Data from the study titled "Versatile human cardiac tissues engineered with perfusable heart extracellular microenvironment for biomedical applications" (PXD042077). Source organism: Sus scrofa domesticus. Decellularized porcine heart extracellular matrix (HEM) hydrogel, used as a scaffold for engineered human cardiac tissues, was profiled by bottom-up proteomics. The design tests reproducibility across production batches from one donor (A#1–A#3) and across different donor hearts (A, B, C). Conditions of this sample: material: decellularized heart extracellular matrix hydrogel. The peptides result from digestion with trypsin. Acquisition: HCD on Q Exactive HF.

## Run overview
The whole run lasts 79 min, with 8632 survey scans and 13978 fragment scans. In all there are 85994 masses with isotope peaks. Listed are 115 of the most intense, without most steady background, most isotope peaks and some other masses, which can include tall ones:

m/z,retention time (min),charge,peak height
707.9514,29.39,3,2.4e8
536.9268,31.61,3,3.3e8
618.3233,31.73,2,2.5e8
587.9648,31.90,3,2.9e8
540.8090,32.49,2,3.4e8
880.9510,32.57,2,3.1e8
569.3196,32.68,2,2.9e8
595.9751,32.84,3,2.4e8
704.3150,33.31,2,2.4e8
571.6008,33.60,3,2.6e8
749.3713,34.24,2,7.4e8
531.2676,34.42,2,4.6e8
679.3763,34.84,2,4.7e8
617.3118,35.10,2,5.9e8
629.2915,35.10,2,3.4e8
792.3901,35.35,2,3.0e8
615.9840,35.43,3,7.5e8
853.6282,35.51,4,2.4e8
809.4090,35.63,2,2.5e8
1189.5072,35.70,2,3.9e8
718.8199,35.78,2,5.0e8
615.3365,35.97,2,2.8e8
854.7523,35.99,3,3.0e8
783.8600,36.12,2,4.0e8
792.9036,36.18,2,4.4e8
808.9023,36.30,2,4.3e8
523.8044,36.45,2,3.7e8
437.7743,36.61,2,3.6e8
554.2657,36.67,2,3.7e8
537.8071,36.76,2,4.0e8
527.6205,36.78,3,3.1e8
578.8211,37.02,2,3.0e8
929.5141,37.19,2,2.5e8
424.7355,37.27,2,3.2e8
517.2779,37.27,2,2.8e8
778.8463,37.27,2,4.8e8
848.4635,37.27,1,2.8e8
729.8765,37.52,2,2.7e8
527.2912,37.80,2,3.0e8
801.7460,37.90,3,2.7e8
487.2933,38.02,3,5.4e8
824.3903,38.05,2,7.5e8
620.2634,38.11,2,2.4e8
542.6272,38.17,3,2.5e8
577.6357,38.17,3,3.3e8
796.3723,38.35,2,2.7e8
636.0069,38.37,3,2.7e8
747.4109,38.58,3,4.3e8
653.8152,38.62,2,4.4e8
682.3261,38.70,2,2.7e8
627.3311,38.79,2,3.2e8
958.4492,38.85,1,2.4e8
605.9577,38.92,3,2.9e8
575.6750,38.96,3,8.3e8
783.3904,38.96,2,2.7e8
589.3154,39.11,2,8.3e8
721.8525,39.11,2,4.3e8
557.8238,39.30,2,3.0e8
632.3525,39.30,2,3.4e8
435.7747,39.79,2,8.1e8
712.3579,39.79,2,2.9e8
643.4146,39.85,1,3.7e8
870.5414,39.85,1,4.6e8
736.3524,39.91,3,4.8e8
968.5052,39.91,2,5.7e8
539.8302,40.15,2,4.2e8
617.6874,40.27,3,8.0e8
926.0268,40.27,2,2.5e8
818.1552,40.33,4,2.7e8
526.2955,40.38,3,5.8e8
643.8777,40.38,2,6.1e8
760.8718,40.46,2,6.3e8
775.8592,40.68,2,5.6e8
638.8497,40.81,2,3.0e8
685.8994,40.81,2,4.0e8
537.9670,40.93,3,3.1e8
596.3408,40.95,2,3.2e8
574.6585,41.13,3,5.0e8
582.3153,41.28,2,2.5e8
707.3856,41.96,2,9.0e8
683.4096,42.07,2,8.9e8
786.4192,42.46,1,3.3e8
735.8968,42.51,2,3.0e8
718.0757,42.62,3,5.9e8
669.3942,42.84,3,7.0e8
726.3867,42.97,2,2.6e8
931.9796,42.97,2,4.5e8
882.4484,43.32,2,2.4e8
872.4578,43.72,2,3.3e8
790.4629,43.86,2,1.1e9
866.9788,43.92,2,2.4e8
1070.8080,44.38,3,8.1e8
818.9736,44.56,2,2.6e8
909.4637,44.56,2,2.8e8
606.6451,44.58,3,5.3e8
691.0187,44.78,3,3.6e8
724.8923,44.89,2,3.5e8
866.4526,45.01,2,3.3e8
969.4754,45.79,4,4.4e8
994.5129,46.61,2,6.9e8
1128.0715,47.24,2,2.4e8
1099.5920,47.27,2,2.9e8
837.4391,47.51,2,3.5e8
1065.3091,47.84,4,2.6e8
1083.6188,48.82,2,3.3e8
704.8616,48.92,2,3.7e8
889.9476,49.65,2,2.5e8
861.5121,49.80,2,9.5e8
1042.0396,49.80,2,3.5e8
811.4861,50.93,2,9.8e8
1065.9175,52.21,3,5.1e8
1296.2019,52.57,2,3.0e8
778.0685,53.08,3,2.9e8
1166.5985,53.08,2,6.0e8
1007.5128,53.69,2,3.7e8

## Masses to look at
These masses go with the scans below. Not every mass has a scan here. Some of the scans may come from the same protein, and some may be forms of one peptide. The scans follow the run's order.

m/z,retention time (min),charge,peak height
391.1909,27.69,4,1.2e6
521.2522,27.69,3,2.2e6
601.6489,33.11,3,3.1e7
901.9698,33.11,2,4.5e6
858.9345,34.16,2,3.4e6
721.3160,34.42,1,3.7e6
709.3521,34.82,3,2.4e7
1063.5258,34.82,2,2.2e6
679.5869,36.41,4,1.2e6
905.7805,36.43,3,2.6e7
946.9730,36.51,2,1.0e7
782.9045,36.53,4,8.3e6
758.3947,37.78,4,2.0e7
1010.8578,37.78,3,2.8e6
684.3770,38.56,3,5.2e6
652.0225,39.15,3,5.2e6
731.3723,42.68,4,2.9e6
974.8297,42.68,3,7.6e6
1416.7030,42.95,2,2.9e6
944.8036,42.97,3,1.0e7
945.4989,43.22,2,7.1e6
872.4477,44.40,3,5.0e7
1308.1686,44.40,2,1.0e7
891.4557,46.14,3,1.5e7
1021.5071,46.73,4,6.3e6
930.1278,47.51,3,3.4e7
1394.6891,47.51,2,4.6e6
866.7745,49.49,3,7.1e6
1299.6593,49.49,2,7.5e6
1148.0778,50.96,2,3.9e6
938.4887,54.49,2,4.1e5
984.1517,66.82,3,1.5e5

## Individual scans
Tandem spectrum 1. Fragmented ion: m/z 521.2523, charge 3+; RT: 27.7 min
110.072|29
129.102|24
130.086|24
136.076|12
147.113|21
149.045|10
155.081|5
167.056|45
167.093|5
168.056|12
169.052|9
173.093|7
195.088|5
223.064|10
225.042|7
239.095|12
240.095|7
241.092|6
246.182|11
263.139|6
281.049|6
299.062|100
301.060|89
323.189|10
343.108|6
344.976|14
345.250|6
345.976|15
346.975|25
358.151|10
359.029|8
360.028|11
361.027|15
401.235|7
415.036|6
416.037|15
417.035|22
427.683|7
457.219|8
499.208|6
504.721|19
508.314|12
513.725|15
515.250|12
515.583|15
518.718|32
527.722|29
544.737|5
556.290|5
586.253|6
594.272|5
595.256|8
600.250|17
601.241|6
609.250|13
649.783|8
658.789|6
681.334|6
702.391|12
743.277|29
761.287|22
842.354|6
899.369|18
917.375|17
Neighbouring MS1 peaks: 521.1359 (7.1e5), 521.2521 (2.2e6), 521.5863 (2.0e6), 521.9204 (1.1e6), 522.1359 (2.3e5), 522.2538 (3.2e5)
Interpretation: EAC[+57.0215]REDVGHYVVK
Probability: 0.99
Interpreted peaks: 110.072 imm. H | 129.102 y1-H2O | 130.086 y1-NH3 | 136.076 imm. Y | 147.113 y1 | 167.093 internal GH-CO | 173.093 a2 | 195.088 internal GH | 246.182 y2 | 263.139 internal YV | 323.189 y5++ | 343.108 b3-H2O | 345.250 y3 | 358.151 internal GHY | 401.235 y7++ | 457.219 internal VGHY | 499.208 b4-H2O | 508.314 y4 | 515.250 precursor-H2O+++ | 515.583 precursor-NH3+++ | 518.718 b9-H2O++ | 527.722 b9++ | 600.250 b10-H2O++ | 609.250 b10++ | 649.783 b11-H2O++ | 658.789 b11++ | 681.334 y11++ | 702.391 y6 | 743.277 b6-H2O | 761.287 b6 | 842.354 b7-H2O | 899.369 b8-H2O | 917.375 b8

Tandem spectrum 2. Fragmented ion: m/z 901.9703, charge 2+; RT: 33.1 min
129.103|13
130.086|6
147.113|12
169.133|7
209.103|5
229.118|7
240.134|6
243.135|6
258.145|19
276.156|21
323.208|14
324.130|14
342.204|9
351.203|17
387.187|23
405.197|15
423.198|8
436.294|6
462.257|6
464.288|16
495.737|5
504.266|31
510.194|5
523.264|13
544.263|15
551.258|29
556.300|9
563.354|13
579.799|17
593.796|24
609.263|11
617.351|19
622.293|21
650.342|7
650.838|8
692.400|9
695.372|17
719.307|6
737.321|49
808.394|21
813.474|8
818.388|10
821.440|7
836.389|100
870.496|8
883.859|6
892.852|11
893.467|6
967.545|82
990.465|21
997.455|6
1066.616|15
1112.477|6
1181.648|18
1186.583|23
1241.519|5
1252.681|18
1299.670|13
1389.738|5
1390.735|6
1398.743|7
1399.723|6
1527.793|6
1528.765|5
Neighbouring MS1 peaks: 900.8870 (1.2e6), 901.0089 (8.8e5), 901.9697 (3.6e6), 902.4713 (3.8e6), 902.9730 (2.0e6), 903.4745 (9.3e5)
Interpretation: AGVGEHADVPGPVIVEEK
Probability: 0.99
Interpreted peaks: 129.103 y1-H2O | 130.086 y1-NH3 | 147.113 y1 | 209.103 internal HA | 229.118 internal VE | 258.145 y2-H2O | 276.156 y2 | 324.130 internal GEH | 342.204 internal IVE | 351.203 internal VPGP | 387.187 y3-H2O | 405.197 y3 | 423.198 internal VGEH | 464.288 internal PGPVI | 495.737 b11++ | 504.266 y4 | 523.264 a6 | 544.263 b12++ | 551.258 b6 | 563.354 internal PGPVIV | 593.796 b13++ | 617.351 y5 | 622.293 b7 | 650.342 b14++ | 650.838 b14++ isotope | 695.372 y13++ | 719.307 b8-H2O | 737.321 b8 | 808.394 a9 | 813.474 y7 | 818.388 b9-H2O | 836.389 b9 | 870.496 y8 | 967.545 y9 | 990.465 b11 | 1066.616 y10 | 1181.648 y11 | 1186.583 b13 | 1252.681 y12 | 1299.670 b14 | 1389.738 y13 | 1390.735 y13 isotope | 1398.743 b15 | 1527.793 b16

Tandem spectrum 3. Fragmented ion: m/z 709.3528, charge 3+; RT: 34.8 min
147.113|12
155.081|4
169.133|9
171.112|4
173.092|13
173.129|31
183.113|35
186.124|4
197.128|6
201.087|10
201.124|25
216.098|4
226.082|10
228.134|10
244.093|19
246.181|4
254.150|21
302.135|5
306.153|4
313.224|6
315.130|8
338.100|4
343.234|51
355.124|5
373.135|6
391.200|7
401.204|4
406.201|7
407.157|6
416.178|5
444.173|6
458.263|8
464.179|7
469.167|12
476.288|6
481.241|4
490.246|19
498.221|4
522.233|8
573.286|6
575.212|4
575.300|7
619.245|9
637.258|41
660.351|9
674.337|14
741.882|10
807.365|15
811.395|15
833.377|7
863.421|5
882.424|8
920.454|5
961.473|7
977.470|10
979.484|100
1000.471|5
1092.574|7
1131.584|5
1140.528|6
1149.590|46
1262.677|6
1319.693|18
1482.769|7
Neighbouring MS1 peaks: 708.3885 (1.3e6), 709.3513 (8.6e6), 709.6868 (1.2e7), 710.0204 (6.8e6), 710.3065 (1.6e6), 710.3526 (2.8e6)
Interpretation: VTAENEYGIGLPAHTDDPVK
Probability: 0.99
Interpreted peaks: 147.113 y1 | 155.081 internal TA-H2O | 169.133 internal PV-CO | 171.112 internal GI | 173.092 internal TA | 173.129 a2 | 183.113 b2-H2O | 197.128 internal PV | 201.087 internal AE | 201.124 b2 | 216.098 internal EN-CO | 226.082 internal EN-H2O | 228.134 internal GIG | 244.093 internal EN | 246.181 y2 | 254.150 b3-H2O | 302.135 internal TAE | 306.153 internal PAH | 315.130 internal AEN | 343.234 y3 | 355.124 internal ENE-H2O | 373.135 internal ENE | 391.200 internal YGIG | 401.204 b4 | 406.201 y7++ | 407.157 internal NEY | 416.178 internal TAEN | 444.173 internal AENE | 458.263 y4 | 464.179 internal NEYG | 469.167 internal HTDD | 481.241 y9-H2O++ | 490.246 y9++ | 498.221 b5-NH3 | 522.233 internal PAHTD | 573.286 y5 | 575.300 y11++ | 637.258 internal PAHTDD | 660.351 y13++ | 674.337 y6 | 741.882 y14++ | 811.395 y7 | 863.421 y16++ | 882.424 y8 | 961.473 y9-H2O | 977.470 b9 | 979.484 y9 | 1092.574 y10 | 1131.584 y11-H2O | 1149.590 y11 | 1262.677 y12 | 1319.693 y13 | 1482.769 y14

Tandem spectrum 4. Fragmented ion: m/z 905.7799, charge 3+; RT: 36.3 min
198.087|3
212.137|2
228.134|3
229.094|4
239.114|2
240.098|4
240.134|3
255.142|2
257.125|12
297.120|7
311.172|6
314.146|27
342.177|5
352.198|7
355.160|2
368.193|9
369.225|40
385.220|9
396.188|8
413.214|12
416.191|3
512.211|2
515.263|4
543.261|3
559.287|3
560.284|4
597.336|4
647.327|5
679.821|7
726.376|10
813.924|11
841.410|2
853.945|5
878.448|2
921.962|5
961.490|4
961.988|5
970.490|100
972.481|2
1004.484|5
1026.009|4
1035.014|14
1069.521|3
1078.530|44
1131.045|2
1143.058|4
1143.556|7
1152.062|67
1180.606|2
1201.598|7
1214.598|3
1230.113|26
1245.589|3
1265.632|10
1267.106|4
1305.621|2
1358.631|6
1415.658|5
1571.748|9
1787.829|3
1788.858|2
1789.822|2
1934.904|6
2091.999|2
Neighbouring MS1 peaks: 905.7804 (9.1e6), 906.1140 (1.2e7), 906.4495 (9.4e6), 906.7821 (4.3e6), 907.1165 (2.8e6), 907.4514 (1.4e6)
Interpretation: NAAGVFSEPSESTGAITVRDEVEPPR
Probability: 0.99
Interpreted peaks: 228.134 internal AGV | 239.114 b3-H2O | 240.098 b3-NH3 | 257.125 b3 | 297.120 b4-NH3 | 314.146 b4 | 352.198 y3-NH3 | 369.225 y3 | 385.220 a5 | 396.188 b5-NH3 | 413.214 b5 | 543.261 b6-NH3 | 560.284 b6 | 597.336 y5 | 726.376 y6 | 813.924 y15++ | 841.410 y7 | 878.448 y16++ | 921.962 y17++ | 961.490 y18-H2O++ | 961.988 y18-H2O++ isotope | 970.490 y18++ | 1026.009 y19-H2O++ | 1035.014 y19++ | 1069.521 y20-H2O++ | 1078.530 y20++ | 1143.058 y21-H2O++ | 1143.556 y21-NH3++ | 1152.062 y21++ | 1180.606 y10-NH3 | 1201.598 y22++ | 1230.113 y23++ | 1265.632 y24++

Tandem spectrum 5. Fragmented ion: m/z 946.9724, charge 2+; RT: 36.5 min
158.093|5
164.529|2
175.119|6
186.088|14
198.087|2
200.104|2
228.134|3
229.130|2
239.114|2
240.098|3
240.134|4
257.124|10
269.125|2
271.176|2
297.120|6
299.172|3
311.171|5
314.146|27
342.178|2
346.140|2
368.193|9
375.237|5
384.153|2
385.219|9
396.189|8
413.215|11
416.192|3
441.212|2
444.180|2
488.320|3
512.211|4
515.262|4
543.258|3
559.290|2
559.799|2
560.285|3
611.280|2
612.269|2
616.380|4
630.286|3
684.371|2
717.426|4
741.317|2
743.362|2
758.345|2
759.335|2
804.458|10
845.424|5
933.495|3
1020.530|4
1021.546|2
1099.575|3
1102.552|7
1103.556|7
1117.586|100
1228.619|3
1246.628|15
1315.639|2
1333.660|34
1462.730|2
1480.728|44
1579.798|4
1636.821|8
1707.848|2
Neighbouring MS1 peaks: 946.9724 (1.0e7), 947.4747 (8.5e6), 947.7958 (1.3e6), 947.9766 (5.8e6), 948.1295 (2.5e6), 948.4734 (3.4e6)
Against scan 4, the neutral mass is about 822.39 Da lighter. Shared peaks include that scan's b3, b4, b5 and b6.
Interpretation: NAAGVFSEPSESTGAITVR
Probability: 0.99
Interpreted peaks: 158.093 a2 | 175.119 y1 | 186.088 b2 | 200.104 internal AAG | 228.134 internal AGV | 229.130 a3 | 239.114 b3-H2O | 240.098 b3-NH3 | 257.124 b3 | 297.120 b4-NH3 | 299.172 internal AAGV | 314.146 b4 | 375.237 y3 | 385.219 a5 | 396.189 b5-NH3 | 413.215 b5 | 488.320 y4 | 543.258 b6-NH3 | 560.285 b6 | 616.380 y6 | 630.286 b7-NH3 | 717.426 y7 | 758.345 b8-H2O | 759.335 b8-NH3 | 804.458 y8 | 845.424 y17-H2O++ | 933.495 y9 | 1020.530 y10 | 1099.575 y11-H2O | 1117.586 y11 | 1228.619 y12-H2O | 1246.628 y12 | 1315.639 y13-H2O | 1333.660 y13 | 1462.730 y14-H2O | 1480.728 y14 | 1579.798 y15 | 1636.821 y16 | 1707.848 y17

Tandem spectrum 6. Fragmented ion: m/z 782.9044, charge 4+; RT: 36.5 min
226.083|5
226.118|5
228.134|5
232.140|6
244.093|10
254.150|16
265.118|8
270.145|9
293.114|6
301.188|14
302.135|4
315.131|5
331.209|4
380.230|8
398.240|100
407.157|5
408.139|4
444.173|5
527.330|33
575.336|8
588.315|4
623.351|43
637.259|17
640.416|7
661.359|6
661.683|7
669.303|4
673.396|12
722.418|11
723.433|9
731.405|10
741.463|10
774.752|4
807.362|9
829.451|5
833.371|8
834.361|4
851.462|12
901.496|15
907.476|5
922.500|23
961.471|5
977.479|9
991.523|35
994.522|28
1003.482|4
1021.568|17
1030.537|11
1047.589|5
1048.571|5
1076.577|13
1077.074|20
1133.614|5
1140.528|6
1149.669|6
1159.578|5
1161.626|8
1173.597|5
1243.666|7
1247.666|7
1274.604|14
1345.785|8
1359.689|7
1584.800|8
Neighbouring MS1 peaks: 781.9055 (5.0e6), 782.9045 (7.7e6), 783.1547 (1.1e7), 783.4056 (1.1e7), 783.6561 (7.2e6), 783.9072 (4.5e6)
Relative to scan 3, this peptide measures about 1002.55 Da heavier. Moved by the same mass, divided by the ion's charge: scan 3's y1 to 1149.669 (y11 here), y3 to 1345.785 (y13 here), y7++ to 907.476 (y17++ here), y9++ to 991.523 (y19++ here), y11++ to 1076.577 (y21++ here).
Interpretation: VTAENEYGIGLPAHTDDPVKVAEVPQPPGK
Probability: 0.90
Interpreted peaks: 226.083 internal EN-H2O | 226.118 internal PQ | 228.134 internal GIG | 244.093 internal EN | 254.150 b3-H2O | 301.188 y3 | 302.135 internal TAE | 315.131 internal AEN | 380.230 y4-H2O | 398.240 y4 | 407.157 internal NEY | 444.173 internal AENE | 575.336 y11++ | 623.351 y6 | 637.259 internal PAHTDD | 673.396 y13++ | 722.418 y7 | 774.752 y23+++ | 851.462 y8 | 907.476 y17++ | 922.500 y9 | 991.523 y19++ | 1021.568 y10 | 1076.577 y21++ | 1077.074 y21++ isotope | 1149.669 y11 | 1161.626 y23++ | 1345.785 y13
Probable co-eluting peptide: YEDEEC[+57.0215]TLPVVGR/2 at m/z 783.86, with 232.140 y2 | 293.114 b2 | 331.209 y3 | 408.139 b3 | 527.330 y5 | 640.416 y6 | 741.463 y7 | 901.496 y8 | 1030.537 y9 | 1159.578 y10 | 1274.604 y11

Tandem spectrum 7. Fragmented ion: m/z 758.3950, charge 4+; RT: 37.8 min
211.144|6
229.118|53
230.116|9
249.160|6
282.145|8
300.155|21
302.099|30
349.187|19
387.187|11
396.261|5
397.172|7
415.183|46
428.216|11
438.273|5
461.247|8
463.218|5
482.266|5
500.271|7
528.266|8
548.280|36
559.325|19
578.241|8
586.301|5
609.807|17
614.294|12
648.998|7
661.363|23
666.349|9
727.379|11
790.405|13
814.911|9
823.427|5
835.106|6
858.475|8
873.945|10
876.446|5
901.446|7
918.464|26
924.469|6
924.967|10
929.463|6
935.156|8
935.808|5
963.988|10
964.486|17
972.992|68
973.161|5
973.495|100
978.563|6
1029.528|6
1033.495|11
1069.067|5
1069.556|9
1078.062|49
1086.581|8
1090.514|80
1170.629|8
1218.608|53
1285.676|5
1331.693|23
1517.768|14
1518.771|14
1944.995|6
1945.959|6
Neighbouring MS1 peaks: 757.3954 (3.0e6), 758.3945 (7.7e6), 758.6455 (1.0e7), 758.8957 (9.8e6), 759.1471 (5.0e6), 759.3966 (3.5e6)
Interpretation: IDADIYGKPIPTTQWIKGDQELSNTAR
Probability: 0.99
Interpreted peaks: 211.144 internal PI | 229.118 b2 | 282.145 b3-H2O | 300.155 b3 | 302.099 internal DAD | 349.187 internal YGK | 387.187 a4 | 396.261 internal GKPI | 397.172 b4-H2O | 415.183 b4 | 428.216 internal PTTQ | 461.247 y4 | 463.218 internal ADIY | 500.271 a5 | 528.266 b5 | 548.280 y5 | 609.807 y11++ | 614.294 internal PTTQW | 648.998 y17+++ | 661.363 y6 | 666.349 y12++ | 727.379 internal PTTQWI | 790.405 y7 | 814.911 y14-NH3++ | 835.106 y22+++ | 873.945 y15++ | 876.446 b8 | 901.446 y8-NH3 | 918.464 y8 | 924.469 y16++ | 924.967 y16++ isotope | 963.988 y17-H2O++ | 964.486 y17-NH3++ | 972.992 y17++ | 973.161 y26+++ | 973.495 b9 | 1029.528 y18++ | 1033.495 y9 | 1069.556 b10-NH3 | 1078.062 y19++ | 1086.581 b10 | 1090.514 y10 | 1170.629 y21++ | 1218.608 y11 | 1331.693 y12 | 1517.768 y13 | 1518.771 y13 isotope | 1944.995 y17

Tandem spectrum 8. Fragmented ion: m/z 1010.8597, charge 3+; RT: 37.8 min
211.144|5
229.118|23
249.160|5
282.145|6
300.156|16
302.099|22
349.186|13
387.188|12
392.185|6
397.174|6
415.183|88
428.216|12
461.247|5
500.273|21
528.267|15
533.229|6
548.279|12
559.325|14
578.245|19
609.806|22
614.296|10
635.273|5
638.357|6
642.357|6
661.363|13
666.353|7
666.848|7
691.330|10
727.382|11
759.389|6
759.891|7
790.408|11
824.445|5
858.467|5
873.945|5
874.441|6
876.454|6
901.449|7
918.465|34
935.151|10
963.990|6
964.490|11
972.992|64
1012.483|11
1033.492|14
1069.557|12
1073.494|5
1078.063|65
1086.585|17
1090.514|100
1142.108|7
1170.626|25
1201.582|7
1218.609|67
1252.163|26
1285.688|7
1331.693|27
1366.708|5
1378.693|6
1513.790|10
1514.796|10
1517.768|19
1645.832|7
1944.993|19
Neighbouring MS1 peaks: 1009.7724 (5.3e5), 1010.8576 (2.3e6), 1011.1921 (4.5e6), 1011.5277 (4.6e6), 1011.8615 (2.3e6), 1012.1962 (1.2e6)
Same neutral mass as scan 7, in a different charge state and at about the same time. Recurring here: that scan's y12, y12++, y13, y15++, y17, y17++, y19++ and y21++.
Interpretation: IDADIYGKPIPTTQWIKGDQELSNTAR
Probability: 0.99
Interpreted peaks: 211.144 internal PI | 229.118 b2 | 282.145 b3-H2O | 300.156 b3 | 302.099 internal DAD | 349.186 internal YGK | 387.188 a4 | 392.185 internal DIY | 397.174 b4-H2O | 415.183 b4 | 428.216 internal PTTQ | 461.247 y4 | 500.273 a5 | 528.267 b5 | 548.279 y5 | 609.806 y11++ | 614.296 internal PTTQW | 661.363 y6 | 666.353 y12++ | 691.330 b6 | 727.382 internal PTTQWI | 759.389 y13++ | 759.891 y13++ isotope | 790.408 y7 | 873.945 y15++ | 874.441 y15++ isotope | 876.454 b8 | 918.465 y8 | 963.990 y17-H2O++ | 964.490 y17-H2O++ isotope | 972.992 y17++ | 1033.492 y9 | 1069.557 b10-NH3 | 1073.494 y10-NH3 | 1078.063 y19++ | 1086.585 b10 | 1090.514 y10 | 1142.108 y20++ | 1170.626 y21++ | 1201.582 y11-NH3 | 1218.609 y11 | 1252.163 y22++ | 1331.693 y12 | 1513.790 b14 | 1514.796 b14 isotope | 1517.768 y13 | 1645.832 y14 | 1944.993 y17

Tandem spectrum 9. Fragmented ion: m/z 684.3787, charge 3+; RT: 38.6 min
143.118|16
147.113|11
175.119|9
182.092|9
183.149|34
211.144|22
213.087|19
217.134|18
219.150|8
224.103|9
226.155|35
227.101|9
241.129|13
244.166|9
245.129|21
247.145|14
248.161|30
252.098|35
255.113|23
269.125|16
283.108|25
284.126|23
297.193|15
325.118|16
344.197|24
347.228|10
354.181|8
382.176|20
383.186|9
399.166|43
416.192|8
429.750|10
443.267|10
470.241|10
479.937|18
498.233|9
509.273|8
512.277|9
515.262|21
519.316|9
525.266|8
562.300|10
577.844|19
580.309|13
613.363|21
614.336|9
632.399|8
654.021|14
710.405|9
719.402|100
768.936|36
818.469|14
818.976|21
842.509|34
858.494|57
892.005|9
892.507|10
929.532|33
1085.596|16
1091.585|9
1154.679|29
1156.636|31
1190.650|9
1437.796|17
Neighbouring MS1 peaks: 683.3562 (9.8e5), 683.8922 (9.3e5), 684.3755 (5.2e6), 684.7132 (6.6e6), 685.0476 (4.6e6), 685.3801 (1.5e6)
Interpretation: no reliable match

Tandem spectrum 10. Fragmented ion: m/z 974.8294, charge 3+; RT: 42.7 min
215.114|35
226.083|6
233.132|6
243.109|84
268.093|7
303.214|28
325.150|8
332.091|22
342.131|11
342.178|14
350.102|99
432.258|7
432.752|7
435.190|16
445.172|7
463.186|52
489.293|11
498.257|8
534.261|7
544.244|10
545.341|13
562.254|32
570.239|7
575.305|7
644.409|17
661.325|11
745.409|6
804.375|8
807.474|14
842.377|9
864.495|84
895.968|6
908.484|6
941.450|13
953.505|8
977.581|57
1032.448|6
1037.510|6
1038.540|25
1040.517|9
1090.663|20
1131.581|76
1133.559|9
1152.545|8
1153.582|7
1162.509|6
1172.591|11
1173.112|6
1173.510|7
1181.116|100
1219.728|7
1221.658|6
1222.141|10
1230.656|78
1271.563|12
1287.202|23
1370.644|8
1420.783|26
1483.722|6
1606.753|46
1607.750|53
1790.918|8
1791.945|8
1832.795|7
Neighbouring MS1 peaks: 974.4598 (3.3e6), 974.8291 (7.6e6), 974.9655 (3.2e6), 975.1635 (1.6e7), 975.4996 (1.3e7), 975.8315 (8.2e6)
Interpretation: DSM[+15.9949]IVVWERPASDGGSEILGYVLEKR
Probability: 0.99
Interpreted peaks: 303.214 y2 | 332.091 b3-H2O | 350.102 b3 | 432.258 y3 | 432.752 y7++ | 435.190 a4 | 445.172 b4-H2O | 463.186 b4 | 489.293 y8++ | 498.257 b5-CH4SO | 534.261 a5 | 544.244 b5-H2O | 545.341 y4 | 562.254 b5 | 644.409 y5 | 661.325 b6 | 807.474 y6 | 864.495 y7 | 895.968 y17++ | 977.581 y8 | 1038.540 y19++ | 1090.663 y9 | 1131.581 y20++ | 1172.591 y21-NH3++ | 1181.116 y21++ | 1222.141 y22-NH3++ | 1230.656 y22++ | 1287.202 y23++ | 1370.644 b12-NH3 | 1420.783 y13 | 1790.918 y17

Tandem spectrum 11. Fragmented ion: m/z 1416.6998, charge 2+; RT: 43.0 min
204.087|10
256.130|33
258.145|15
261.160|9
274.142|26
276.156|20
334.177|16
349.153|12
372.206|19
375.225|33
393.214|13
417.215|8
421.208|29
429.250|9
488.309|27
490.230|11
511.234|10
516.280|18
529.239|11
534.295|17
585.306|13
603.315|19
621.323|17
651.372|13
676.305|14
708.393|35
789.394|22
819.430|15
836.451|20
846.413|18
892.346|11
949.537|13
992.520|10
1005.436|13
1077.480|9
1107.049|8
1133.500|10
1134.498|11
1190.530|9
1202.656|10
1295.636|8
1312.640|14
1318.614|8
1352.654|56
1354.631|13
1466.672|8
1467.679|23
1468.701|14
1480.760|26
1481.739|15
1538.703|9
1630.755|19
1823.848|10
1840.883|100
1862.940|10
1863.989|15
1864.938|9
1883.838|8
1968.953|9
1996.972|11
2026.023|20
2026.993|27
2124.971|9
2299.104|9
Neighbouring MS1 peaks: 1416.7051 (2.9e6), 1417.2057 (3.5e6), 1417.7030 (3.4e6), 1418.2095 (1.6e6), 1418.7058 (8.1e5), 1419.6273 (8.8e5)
Interpretation: SSVFLSWGKPIYDGGC[+57.0215]EIQGYIVEK
Probability: 0.99
Interpreted peaks: 256.130 b3-H2O | 258.145 y2-H2O | 261.160 internal FL | 274.142 b3 | 276.156 y2 | 334.177 internal SVF | 349.153 internal QGY | 372.206 internal WGK | 375.225 y3 | 393.214 a4 | 421.208 b4 | 488.309 y4 | 516.280 b5-H2O | 534.295 b5 | 603.315 b6-H2O | 621.323 b6 | 651.372 y5 | 708.393 y6 | 789.394 b7-H2O | 819.430 y7-NH3 | 836.451 y7 | 846.413 b8-H2O | 949.537 y8 | 992.520 b9 | 1202.656 b11 | 1295.636 y11 | 1352.654 y12 | 1467.679 y13 | 1480.760 b13 | 1630.755 y14 | 1823.848 y16-NH3 | 1840.883 y16 | 1968.953 y17 | 1996.972 b18 | 2299.104 y20

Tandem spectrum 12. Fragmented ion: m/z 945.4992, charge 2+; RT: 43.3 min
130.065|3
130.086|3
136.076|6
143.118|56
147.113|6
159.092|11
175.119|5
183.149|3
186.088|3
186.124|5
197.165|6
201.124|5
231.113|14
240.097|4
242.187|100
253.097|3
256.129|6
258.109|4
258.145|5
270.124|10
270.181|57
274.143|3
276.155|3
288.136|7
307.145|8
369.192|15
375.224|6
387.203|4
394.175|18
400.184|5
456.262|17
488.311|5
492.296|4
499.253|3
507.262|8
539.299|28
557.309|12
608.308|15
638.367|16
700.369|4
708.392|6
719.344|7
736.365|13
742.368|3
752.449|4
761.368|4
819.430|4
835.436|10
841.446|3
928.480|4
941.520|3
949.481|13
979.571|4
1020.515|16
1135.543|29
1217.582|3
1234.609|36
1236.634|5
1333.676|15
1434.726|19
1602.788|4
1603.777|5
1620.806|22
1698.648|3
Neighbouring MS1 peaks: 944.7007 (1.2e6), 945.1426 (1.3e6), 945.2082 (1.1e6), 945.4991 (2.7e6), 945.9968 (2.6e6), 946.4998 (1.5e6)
Interpretation: [+57.0215]-LVWTVVDANVQTLSC[+57.0215]K
Probability: 0.65
Interpreted peaks: 130.086 y1-NH3 | 143.118 a1 | 147.113 y1 | 159.092 imm. W | 186.088 internal AN | 201.124 internal TV | 242.187 a2 | 270.124 internal WT-H2O | 270.181 b2 | 288.136 internal WT | 307.145 y2 | 369.192 internal VWT-H2O | 387.203 internal VWT | 394.175 y3 | 400.184 internal VDAN | 456.262 b3 | 507.262 y4 | 539.299 b4-H2O | 557.309 b4 | 608.308 y5 | 638.367 b5-H2O | 719.344 y6-NH3 | 736.365 y6 | 835.436 y7 | 949.481 y8 | 1020.515 y9 | 1135.543 y10 | 1217.582 y11-NH3 | 1234.609 y11 | 1333.676 y12 | 1434.726 y13 | 1602.788 y14-H2O | 1603.777 y14-NH3 | 1620.806 y14

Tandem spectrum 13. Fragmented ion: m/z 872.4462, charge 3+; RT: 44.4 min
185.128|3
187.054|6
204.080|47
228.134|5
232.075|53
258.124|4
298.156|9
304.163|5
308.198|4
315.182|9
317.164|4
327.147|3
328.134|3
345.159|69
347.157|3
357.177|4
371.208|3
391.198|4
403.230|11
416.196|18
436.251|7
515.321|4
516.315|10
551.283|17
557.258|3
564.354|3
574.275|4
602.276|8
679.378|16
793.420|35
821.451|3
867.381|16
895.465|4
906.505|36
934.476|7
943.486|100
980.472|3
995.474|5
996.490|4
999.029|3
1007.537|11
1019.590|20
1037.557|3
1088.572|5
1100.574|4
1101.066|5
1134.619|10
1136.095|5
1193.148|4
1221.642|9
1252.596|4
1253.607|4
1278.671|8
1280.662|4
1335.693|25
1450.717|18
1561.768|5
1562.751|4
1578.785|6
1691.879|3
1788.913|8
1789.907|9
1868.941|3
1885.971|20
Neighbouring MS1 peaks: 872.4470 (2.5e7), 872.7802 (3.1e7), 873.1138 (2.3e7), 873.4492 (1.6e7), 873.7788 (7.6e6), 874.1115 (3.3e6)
Interpretation: C[+57.0215]ALAWKPPLQDGGSDIINYIVER
Probability: 0.99
Interpreted peaks: 185.128 internal AL | 204.080 a2 | 228.134 internal IN | 232.075 b2 | 258.124 internal AW | 304.163 y2 | 308.198 internal PPL | 315.182 internal WK | 317.164 a3 | 327.147 b3-H2O | 345.159 b3 | 357.177 b6-NH3++ | 371.208 internal LAW | 391.198 internal INY | 403.230 y3 | 416.196 b4 | 516.315 y4 | 551.283 internal PPLQD | 602.276 b5 | 679.378 y5 | 793.420 y6 | 906.505 y7 | 934.476 y17-H2O++ | 943.486 y17++ | 999.029 y18-NH3++ | 1007.537 y18++ | 1019.590 y8 | 1037.557 b9 | 1100.574 y19++ | 1101.066 y19++ isotope | 1134.619 y9 | 1136.095 y20++ | 1221.642 y10 | 1278.671 y11 | 1335.693 y12 | 1450.717 y13 | 1578.785 y14 | 1788.913 y16 | 1789.907 y16 isotope | 1868.941 y17-NH3 | 1885.971 y17

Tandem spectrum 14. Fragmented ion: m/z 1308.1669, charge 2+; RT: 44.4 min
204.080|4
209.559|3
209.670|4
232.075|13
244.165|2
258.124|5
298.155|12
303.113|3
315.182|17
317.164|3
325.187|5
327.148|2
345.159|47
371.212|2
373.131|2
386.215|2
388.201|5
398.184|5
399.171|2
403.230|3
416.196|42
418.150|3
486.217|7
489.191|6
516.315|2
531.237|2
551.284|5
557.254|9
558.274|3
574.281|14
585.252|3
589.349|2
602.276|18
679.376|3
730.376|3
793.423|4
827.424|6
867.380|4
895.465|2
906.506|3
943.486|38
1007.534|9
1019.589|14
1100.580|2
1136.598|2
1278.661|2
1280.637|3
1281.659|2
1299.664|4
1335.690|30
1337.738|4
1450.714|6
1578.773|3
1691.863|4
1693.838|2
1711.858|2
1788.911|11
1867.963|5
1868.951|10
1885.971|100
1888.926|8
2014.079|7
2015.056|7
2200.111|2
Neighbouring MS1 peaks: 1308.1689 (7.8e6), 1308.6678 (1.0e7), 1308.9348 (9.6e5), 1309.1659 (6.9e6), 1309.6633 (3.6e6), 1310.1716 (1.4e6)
Same neutral mass as scan 13, in a different charge state and at about the same time. The peaks in common include that scan's y12, y13, y14, y16, y17, y17++, y18++ and y19++.
Interpretation: C[+57.0215]ALAWKPPLQDGGSDIINYIVER
Probability: 0.99
Interpreted peaks: 204.080 a2 | 232.075 b2 | 258.124 internal AW | 315.182 internal WK | 317.164 a3 | 327.148 b3-H2O | 345.159 b3 | 388.201 a4 | 398.184 b4-H2O | 403.230 y3 | 416.196 b4 | 516.315 y4 | 551.284 internal PPLQD | 574.281 a5 | 602.276 b5 | 679.376 y5 | 730.376 b6 | 793.423 y6 | 827.424 b7 | 906.506 y7 | 943.486 y17++ | 1007.534 y18++ | 1019.589 y8 | 1100.580 y19++ | 1278.661 y11 | 1280.637 b11 | 1299.664 precursor-NH3++ | 1335.690 y12 | 1450.714 y13 | 1578.773 y14 | 1691.863 y15 | 1788.911 y16 | 1867.963 y17-H2O | 1868.951 y17-NH3 | 1885.971 y17 | 2014.079 y18

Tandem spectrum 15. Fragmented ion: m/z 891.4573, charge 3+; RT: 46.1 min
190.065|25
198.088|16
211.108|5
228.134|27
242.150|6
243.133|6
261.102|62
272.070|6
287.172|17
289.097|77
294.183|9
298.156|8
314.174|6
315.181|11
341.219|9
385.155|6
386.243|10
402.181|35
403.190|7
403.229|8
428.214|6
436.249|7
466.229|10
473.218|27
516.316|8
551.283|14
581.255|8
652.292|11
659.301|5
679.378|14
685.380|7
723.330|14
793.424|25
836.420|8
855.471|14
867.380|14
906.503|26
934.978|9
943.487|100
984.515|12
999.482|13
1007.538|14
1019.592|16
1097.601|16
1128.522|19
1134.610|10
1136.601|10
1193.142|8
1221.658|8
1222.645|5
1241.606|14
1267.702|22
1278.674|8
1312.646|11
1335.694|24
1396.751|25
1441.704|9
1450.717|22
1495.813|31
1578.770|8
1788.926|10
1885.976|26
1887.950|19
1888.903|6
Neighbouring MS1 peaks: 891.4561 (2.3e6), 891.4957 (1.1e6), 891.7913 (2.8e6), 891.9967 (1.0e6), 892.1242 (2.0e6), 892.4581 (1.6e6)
Relative to scan 14, this peptide measures about 57.03 Da heavier. Recurring here: scan 14's y11, y12, y13, y14, y16, y17, y17++ and y18++. Moved by the same mass: that scan's b3 to 402.181, b4 to 473.218, b5 to 659.301.
Interpretation: [+57.0215]-C[+57.0215]ALAWKPPLQDGGSDIINYIVER
Probability: 0.75
Interpreted peaks: 190.065 a1 | 228.134 internal IN | 242.150 internal LQ | 261.102 a2 | 289.097 b2 | 315.181 internal WK | 341.219 internal IIN | 402.181 b3 | 403.229 y3 | 473.218 b4 | 516.316 y4 | 551.283 internal PPLQD | 659.301 b5 | 679.378 y5 | 793.424 y6 | 906.503 y7 | 934.978 y17-NH3++ | 943.487 y17++ | 1007.538 y18++ | 1019.592 y8 | 1134.610 y9 | 1221.658 y10 | 1222.645 b10 | 1278.674 y11 | 1335.694 y12 | 1450.717 y13 | 1578.770 y14 | 1788.926 y16 | 1885.976 y17

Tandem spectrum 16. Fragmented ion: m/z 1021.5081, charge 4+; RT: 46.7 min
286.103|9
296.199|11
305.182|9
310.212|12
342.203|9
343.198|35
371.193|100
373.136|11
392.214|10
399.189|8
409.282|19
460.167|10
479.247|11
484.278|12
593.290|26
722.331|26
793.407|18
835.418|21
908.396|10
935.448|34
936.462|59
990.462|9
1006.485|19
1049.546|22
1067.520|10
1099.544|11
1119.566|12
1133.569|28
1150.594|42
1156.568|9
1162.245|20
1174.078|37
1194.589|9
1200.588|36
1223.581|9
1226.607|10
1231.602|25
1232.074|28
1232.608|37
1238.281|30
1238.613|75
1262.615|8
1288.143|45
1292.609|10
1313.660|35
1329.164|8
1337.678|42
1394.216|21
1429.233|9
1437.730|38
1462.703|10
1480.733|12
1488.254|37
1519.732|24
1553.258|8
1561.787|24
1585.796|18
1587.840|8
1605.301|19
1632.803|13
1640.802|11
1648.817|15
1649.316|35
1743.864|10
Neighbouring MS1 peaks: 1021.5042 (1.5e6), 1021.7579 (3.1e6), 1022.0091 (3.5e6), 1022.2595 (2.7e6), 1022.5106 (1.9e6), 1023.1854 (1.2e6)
Interpretation: DAAIIDSTSSFTSLVLDNVNRYDSGKYTLTLENSSGTK
Probability: 0.99
Interpreted peaks: 305.182 y3 | 342.203 internal IID | 343.198 a4 | 371.193 b4 | 392.214 y4 | 479.247 y5 | 484.278 b5 | 593.290 y6 | 722.331 y7 | 793.407 y15++ | 835.418 y8 | 936.462 y9 | 1049.546 y10 | 1067.520 y19++ | 1099.544 y30+++ | 1133.569 y11-NH3 | 1150.594 y11 | 1162.245 y32+++ | 1174.078 y21++ | 1200.588 y33+++ | 1231.602 y22++ | 1238.281 y34+++ | 1238.613 y34+++ isotope | 1288.143 y23++ | 1313.660 y12 | 1329.164 y24-NH3++ | 1337.678 y24++ | 1394.216 y25++ | 1429.233 y26-NH3++ | 1437.730 y26++ | 1488.254 y27++ | 1553.258 y28-NH3++ | 1561.787 y28++ | 1585.796 y15 | 1605.301 y29++ | 1648.817 y30++ | 1649.316 y30++ isotope

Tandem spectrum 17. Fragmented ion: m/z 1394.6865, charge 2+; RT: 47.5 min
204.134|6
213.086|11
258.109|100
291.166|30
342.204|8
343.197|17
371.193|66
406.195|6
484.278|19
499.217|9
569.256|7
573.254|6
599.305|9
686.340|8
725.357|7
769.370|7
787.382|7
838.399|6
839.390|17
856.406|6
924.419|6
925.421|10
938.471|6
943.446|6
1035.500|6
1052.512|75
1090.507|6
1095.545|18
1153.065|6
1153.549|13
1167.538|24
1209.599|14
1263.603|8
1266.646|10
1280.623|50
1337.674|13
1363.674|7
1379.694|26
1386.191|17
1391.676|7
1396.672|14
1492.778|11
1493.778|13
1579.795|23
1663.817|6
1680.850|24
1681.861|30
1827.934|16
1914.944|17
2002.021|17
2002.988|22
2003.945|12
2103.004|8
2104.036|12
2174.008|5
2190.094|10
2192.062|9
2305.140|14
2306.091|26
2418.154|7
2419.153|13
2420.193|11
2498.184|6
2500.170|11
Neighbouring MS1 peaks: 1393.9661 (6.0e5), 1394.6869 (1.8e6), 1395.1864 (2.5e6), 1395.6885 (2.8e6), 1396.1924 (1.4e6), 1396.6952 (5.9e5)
Interpretation: DAAIIDSTSSFTSLVLDNVNRYDSGK
Probability: 0.99
Interpreted peaks: 204.134 y2 | 258.109 b3 | 291.166 y3 | 342.204 internal IID | 343.197 a4 | 371.193 b4 | 406.195 y4 | 484.278 b5 | 569.256 y5 | 599.305 b6 | 686.340 b7 | 725.357 y6 | 769.370 b8-H2O | 787.382 b8 | 839.390 y7 | 856.406 b9-H2O | 938.471 y8 | 943.446 b10-H2O | 1035.500 y9-NH3 | 1052.512 y9 | 1090.507 b11-H2O | 1095.545 y20++ | 1153.065 y21++ | 1167.538 y10 | 1209.599 y22++ | 1263.603 y11-NH3 | 1280.623 y11 | 1379.694 y12 | 1386.191 precursor-NH3++ | 1391.676 b14-H2O | 1492.778 y13 | 1493.778 y13 isotope | 1579.795 y14 | 1663.817 y15-NH3 | 1680.850 y15 | 1681.861 y15 isotope | 1827.934 y16 | 1914.944 y17 | 2002.021 y18 | 2103.004 y19 | 2190.094 y20 | 2418.154 y22 | 2419.153 y22 isotope | 2498.184 b23

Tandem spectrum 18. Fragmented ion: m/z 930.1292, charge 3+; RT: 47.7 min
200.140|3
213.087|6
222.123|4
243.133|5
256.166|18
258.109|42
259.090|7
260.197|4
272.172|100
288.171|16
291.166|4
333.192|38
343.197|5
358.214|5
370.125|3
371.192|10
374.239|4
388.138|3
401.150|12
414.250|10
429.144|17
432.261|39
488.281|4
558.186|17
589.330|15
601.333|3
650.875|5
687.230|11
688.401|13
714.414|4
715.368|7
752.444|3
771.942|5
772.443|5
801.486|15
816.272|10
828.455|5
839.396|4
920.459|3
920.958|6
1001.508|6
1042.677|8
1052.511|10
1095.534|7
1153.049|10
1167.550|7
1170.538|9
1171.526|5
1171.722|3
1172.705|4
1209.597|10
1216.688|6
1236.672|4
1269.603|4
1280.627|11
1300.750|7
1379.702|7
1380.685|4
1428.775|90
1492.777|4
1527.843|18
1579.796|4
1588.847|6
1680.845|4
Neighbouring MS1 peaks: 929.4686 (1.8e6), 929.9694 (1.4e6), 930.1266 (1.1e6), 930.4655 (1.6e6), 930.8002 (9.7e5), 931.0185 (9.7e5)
Same neutral mass as scan 17, at another charge and at about the same time. Shared peaks include scan 17's y11, y12, y13, y14, y15, y20++, y21++ and y22++.
Interpretation: DAAIIDSTSSFTSLVLDNVNRYDSGK
Probability: 0.99
Interpreted peaks: 258.109 b3 | 291.166 y3 | 343.197 a4 | 371.192 b4 | 839.396 y7 | 920.459 y8-H2O | 1001.508 y18++ | 1052.511 y9 | 1095.534 y20++ | 1153.049 y21++ | 1167.550 y10 | 1209.597 y22++ | 1280.627 y11 | 1379.702 y12 | 1492.777 y13 | 1579.796 y14 | 1680.845 y15

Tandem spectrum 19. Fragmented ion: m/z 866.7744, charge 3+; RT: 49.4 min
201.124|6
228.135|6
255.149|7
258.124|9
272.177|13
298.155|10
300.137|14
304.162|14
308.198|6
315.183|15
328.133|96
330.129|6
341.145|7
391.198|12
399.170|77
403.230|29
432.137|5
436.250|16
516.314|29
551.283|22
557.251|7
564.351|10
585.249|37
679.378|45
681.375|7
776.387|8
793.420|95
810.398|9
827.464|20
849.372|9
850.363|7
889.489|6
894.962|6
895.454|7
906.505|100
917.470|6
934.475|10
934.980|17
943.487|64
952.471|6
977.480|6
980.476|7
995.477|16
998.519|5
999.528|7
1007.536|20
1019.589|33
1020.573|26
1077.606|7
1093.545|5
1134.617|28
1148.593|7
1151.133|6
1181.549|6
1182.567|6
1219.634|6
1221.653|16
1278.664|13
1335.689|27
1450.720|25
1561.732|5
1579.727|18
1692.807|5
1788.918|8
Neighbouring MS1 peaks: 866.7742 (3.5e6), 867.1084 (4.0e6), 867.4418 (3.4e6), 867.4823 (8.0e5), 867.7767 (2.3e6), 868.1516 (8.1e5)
Against scan 13, this peptide measures about 17.02 Da lighter. Shared peaks include scan 13's y9, y10, y11, y12, y13, y16, y17++ and y18++. Moved by the same mass: that scan's b4 to 399.170, b5 to 585.249.
Interpretation: C[+39.9949]ALAWKPPLQDGGSDIINYIVER
Probability: 0.70
Interpreted peaks: 228.135 internal IN | 258.124 internal AW | 300.137 a3 | 304.162 y2 | 308.198 internal PPL | 315.183 internal WK | 328.133 b3 | 391.198 internal INY | 399.170 b4 | 403.230 y3 | 516.314 y4 | 551.283 internal PPLQD | 557.251 a5 | 585.249 b5 | 679.378 y5 | 776.387 y6-NH3 | 793.420 y6 | 810.398 b7 | 894.962 y16++ | 906.505 y7 | 934.475 y17-H2O++ | 934.980 y17-NH3++ | 943.487 y17++ | 1007.536 y18++ | 1019.589 y8 | 1134.617 y9 | 1148.593 b10 | 1219.634 y22-NH3++ | 1221.653 y10 | 1278.664 y11 | 1335.689 y12 | 1450.720 y13 | 1579.727 b15 | 1692.807 b16 | 1788.918 y16

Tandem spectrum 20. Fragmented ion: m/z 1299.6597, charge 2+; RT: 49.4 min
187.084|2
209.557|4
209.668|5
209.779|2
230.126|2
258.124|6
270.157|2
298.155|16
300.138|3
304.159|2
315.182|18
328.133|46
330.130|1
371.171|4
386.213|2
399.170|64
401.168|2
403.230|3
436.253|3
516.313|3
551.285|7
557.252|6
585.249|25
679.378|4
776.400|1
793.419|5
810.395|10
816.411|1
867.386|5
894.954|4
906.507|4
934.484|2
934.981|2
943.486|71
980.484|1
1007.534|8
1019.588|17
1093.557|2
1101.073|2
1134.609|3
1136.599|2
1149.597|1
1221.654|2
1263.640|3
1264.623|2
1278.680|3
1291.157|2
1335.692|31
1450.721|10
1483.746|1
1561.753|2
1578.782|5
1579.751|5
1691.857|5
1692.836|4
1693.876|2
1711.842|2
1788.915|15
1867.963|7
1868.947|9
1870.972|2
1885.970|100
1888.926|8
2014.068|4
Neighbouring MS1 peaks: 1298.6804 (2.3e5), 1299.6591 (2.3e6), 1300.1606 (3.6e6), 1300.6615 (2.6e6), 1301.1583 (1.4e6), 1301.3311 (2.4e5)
Against scan 13, the neutral mass is about 17.01 Da lighter. Shared peaks include scan 13's y11, y12, y13, y14, y16, y17, y17++ and y18++.
Interpretation: C[+39.9949]ALAWKPPLQDGGSDIINYIVER
Probability: 0.70
Interpreted peaks: 258.124 internal AW | 300.138 a3 | 304.159 y2 | 315.182 internal WK | 328.133 b3 | 399.170 b4 | 403.230 y3 | 436.253 internal PPLQ | 516.313 y4 | 551.285 internal PPLQD | 557.252 a5 | 585.249 b5 | 679.378 y5 | 776.400 y6-NH3 | 793.419 y6 | 810.395 b7 | 894.954 y16++ | 906.507 y7 | 934.484 y17-H2O++ | 934.981 y17-NH3++ | 943.486 y17++ | 1007.534 y18++ | 1019.588 y8 | 1134.609 y9 | 1221.654 y10 | 1278.680 y11 | 1291.157 precursor-NH3++ | 1335.692 y12 | 1450.721 y13 | 1561.753 y14-NH3 | 1578.782 y14 | 1691.857 y15 | 1788.915 y16 | 1867.963 y17-H2O | 1868.947 y17-NH3 | 1885.970 y17 | 2014.068 y18

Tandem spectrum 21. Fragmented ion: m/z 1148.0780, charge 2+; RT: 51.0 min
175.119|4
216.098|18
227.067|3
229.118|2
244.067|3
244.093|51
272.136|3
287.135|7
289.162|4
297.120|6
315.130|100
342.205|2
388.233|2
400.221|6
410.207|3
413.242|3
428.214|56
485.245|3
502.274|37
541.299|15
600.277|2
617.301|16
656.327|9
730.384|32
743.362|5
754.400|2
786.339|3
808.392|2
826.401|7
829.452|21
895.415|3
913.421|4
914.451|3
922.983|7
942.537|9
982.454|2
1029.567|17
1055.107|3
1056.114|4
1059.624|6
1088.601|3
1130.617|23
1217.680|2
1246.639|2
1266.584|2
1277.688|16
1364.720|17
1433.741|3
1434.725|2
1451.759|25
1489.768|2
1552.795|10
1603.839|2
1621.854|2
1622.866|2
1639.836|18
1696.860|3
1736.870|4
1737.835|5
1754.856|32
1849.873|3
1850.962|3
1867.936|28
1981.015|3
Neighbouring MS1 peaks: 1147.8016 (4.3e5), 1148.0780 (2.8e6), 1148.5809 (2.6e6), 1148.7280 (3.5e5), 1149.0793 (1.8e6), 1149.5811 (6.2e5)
Interpretation: [+57.0215]-DAAIIDSTSSFTSLVLDNVNR
Probability: 0.70
Interpreted peaks: 175.119 y1 | 216.098 a2 | 229.118 internal ID | 244.093 b2 | 272.136 y2-NH3 | 287.135 a3 | 289.162 y2 | 297.120 b3-H2O | 315.130 b3 | 342.205 internal IID | 388.233 y3 | 400.221 a4 | 410.207 b4-H2O | 413.242 internal AIID | 428.214 b4 | 485.245 y4-NH3 | 502.274 y4 | 541.299 b5 | 600.277 y5-NH3 | 617.301 y5 | 656.327 b6 | 730.384 y6 | 743.362 b7 | 826.401 b8-H2O | 829.452 y7 | 913.421 b9-H2O | 942.537 y8 | 1029.567 y9 | 1130.617 y10 | 1266.584 b12 | 1277.688 y11 | 1364.720 y12 | 1433.741 y13-H2O | 1434.725 y13-NH3 | 1451.759 y13 | 1552.795 y14 | 1639.836 y15 | 1737.835 y16-NH3 | 1754.856 y16 | 1867.936 y17 | 1981.015 y18

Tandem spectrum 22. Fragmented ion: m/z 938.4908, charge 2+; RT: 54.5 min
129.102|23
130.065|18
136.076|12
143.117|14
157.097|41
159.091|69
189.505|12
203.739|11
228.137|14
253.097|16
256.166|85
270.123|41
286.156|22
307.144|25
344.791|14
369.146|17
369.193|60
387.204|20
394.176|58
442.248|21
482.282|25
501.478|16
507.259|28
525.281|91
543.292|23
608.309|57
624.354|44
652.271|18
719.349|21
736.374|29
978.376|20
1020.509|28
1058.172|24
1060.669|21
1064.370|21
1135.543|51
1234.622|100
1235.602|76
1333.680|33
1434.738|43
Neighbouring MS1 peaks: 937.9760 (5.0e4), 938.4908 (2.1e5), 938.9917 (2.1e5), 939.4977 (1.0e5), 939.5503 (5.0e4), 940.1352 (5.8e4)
Interpretation: [+43.0058]-LVWTVVDANVQTLSC[+57.0215]K
Probability: 0.90
Interpreted peaks: 129.102 a1 | 157.097 b1 | 159.091 imm. W | 228.137 internal VQ | 256.166 b2 | 286.156 internal VW | 307.144 y2 | 369.193 internal VWT-H2O | 387.204 internal VWT | 394.176 y3 | 442.248 b3 | 507.259 y4 | 525.281 b4-H2O | 543.292 b4 | 608.309 y5 | 624.354 b5-H2O | 719.349 y6-NH3 | 736.374 y6 | 1020.509 y9 | 1135.543 y10 | 1234.622 y11 | 1333.680 y12 | 1434.738 y13

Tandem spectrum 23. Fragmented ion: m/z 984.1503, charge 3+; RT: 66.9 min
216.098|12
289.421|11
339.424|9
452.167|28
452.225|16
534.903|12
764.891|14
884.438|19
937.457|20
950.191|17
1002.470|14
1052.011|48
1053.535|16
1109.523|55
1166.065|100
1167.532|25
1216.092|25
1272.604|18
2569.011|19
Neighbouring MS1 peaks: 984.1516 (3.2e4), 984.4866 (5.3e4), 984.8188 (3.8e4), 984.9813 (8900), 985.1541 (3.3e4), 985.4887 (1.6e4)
Interpretation: ASFTNVIDTQFEVTGLVEDNRYEFR
Probability: 0.90
Interpreted peaks: 216.098 internal TN | 884.438 y6 | 937.457 y15++ | 1052.011 y17++ | 1109.523 y18++ | 1166.065 y19++

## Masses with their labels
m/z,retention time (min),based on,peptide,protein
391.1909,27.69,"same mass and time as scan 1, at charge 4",EAC[+57.0215]REDVGHYVVK,Titin (A0A8D0P1X1)
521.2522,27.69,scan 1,EAC[+57.0215]REDVGHYVVK,Titin (A0A8D0P1X1)
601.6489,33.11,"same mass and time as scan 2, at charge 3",AGVGEHADVPGPVIVEEK,Titin (A0A8D0P1X1)
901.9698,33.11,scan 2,AGVGEHADVPGPVIVEEK,Titin (A0A8D0P1X1)
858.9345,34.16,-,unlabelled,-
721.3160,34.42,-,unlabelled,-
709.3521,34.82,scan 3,VTAENEYGIGLPAHTDDPVK,Titin (A0A8D0P1X1)
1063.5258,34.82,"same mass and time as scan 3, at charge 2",VTAENEYGIGLPAHTDDPVK,Titin (A0A8D0P1X1)
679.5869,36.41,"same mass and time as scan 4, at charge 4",NAAGVFSEPSESTGAITVRDEVEPPR,Titin (A0A8D0P1X1)
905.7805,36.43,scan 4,NAAGVFSEPSESTGAITVRDEVEPPR,Titin (A0A8D0P1X1)
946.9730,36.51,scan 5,NAAGVFSEPSESTGAITVR,Titin (A0A8D0P1X1)
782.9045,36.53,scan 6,VTAENEYGIGLPAHTDDPVKVAEVPQPPGK,Titin (A0A8D0P1X1)
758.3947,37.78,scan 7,IDADIYGKPIPTTQWIKGDQELSNTAR,Titin (A0A8D0P1X1)
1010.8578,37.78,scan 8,IDADIYGKPIPTTQWIKGDQELSNTAR,Titin (A0A8D0P1X1)
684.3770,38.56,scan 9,unlabelled,-
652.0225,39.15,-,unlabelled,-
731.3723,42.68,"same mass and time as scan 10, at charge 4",DSM[+15.9949]IVVWERPASDGGSEILGYVLEKR,Titin (A0A8D0P1X1)
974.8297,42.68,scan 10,DSM[+15.9949]IVVWERPASDGGSEILGYVLEKR,Titin (A0A8D0P1X1)
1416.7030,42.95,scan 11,SSVFLSWGKPIYDGGC[+57.0215]EIQGYIVEK,Titin (A0A8D0P1X1)
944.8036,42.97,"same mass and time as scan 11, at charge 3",SSVFLSWGKPIYDGGC[+57.0215]EIQGYIVEK,Titin (A0A8D0P1X1)
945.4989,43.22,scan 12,[+57.0215]-LVWTVVDANVQTLSC[+57.0215]K (uncertain),"Titin (A0A8D0P1X1), if the peptide is right"
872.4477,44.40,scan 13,C[+57.0215]ALAWKPPLQDGGSDIINYIVER,Titin (A0A8D0P1X1)
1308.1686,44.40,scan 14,C[+57.0215]ALAWKPPLQDGGSDIINYIVER,Titin (A0A8D0P1X1)
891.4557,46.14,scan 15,[+57.0215]-C[+57.0215]ALAWKPPLQDGGSDIINYIVER (uncertain),"Titin (A0A8D0P1X1), if the peptide is right"
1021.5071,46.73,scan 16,DAAIIDSTSSFTSLVLDNVNRYDSGKYTLTLENSSGTK,Titin (A0A8D0P1X1)
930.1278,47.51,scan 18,DAAIIDSTSSFTSLVLDNVNRYDSGK,Titin (A0A8D0P1X1)
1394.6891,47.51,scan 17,DAAIIDSTSSFTSLVLDNVNRYDSGK,Titin (A0A8D0P1X1)
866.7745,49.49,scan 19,C[+39.9949]ALAWKPPLQDGGSDIINYIVER (uncertain),"Titin (A0A8D0P1X1), if the peptide is right"
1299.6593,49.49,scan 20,C[+39.9949]ALAWKPPLQDGGSDIINYIVER (uncertain),"Titin (A0A8D0P1X1), if the peptide is right"
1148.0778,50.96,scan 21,[+57.0215]-DAAIIDSTSSFTSLVLDNVNR (uncertain),"Titin (A0A8D0P1X1), if the peptide is right"
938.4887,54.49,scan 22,[+43.0058]-LVWTVVDANVQTLSC[+57.0215]K,Titin (A0A8D0P1X1)
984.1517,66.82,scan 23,ASFTNVIDTQFEVTGLVEDNRYEFR,Titin (A0A8D0P1X1)

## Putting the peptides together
- Scans 1, 2, 3, 4, 5, 6, 7, 8, 10, 11, 13, 14, 16, 17, 18, 22 and 23: 14 peptides of Titin (A0A8D0P1X1). These scans cover residues 15817-15829, 16096-16120, 16125-16150, 16171-16197, 16262-16284, 16290-16305, 16359-16384, 16460-16484, 16527-16544, 16593-16630 and 16715-16744 of its 27034 residues. Scans 12, 15, 19, 20 and 21 may belong here too.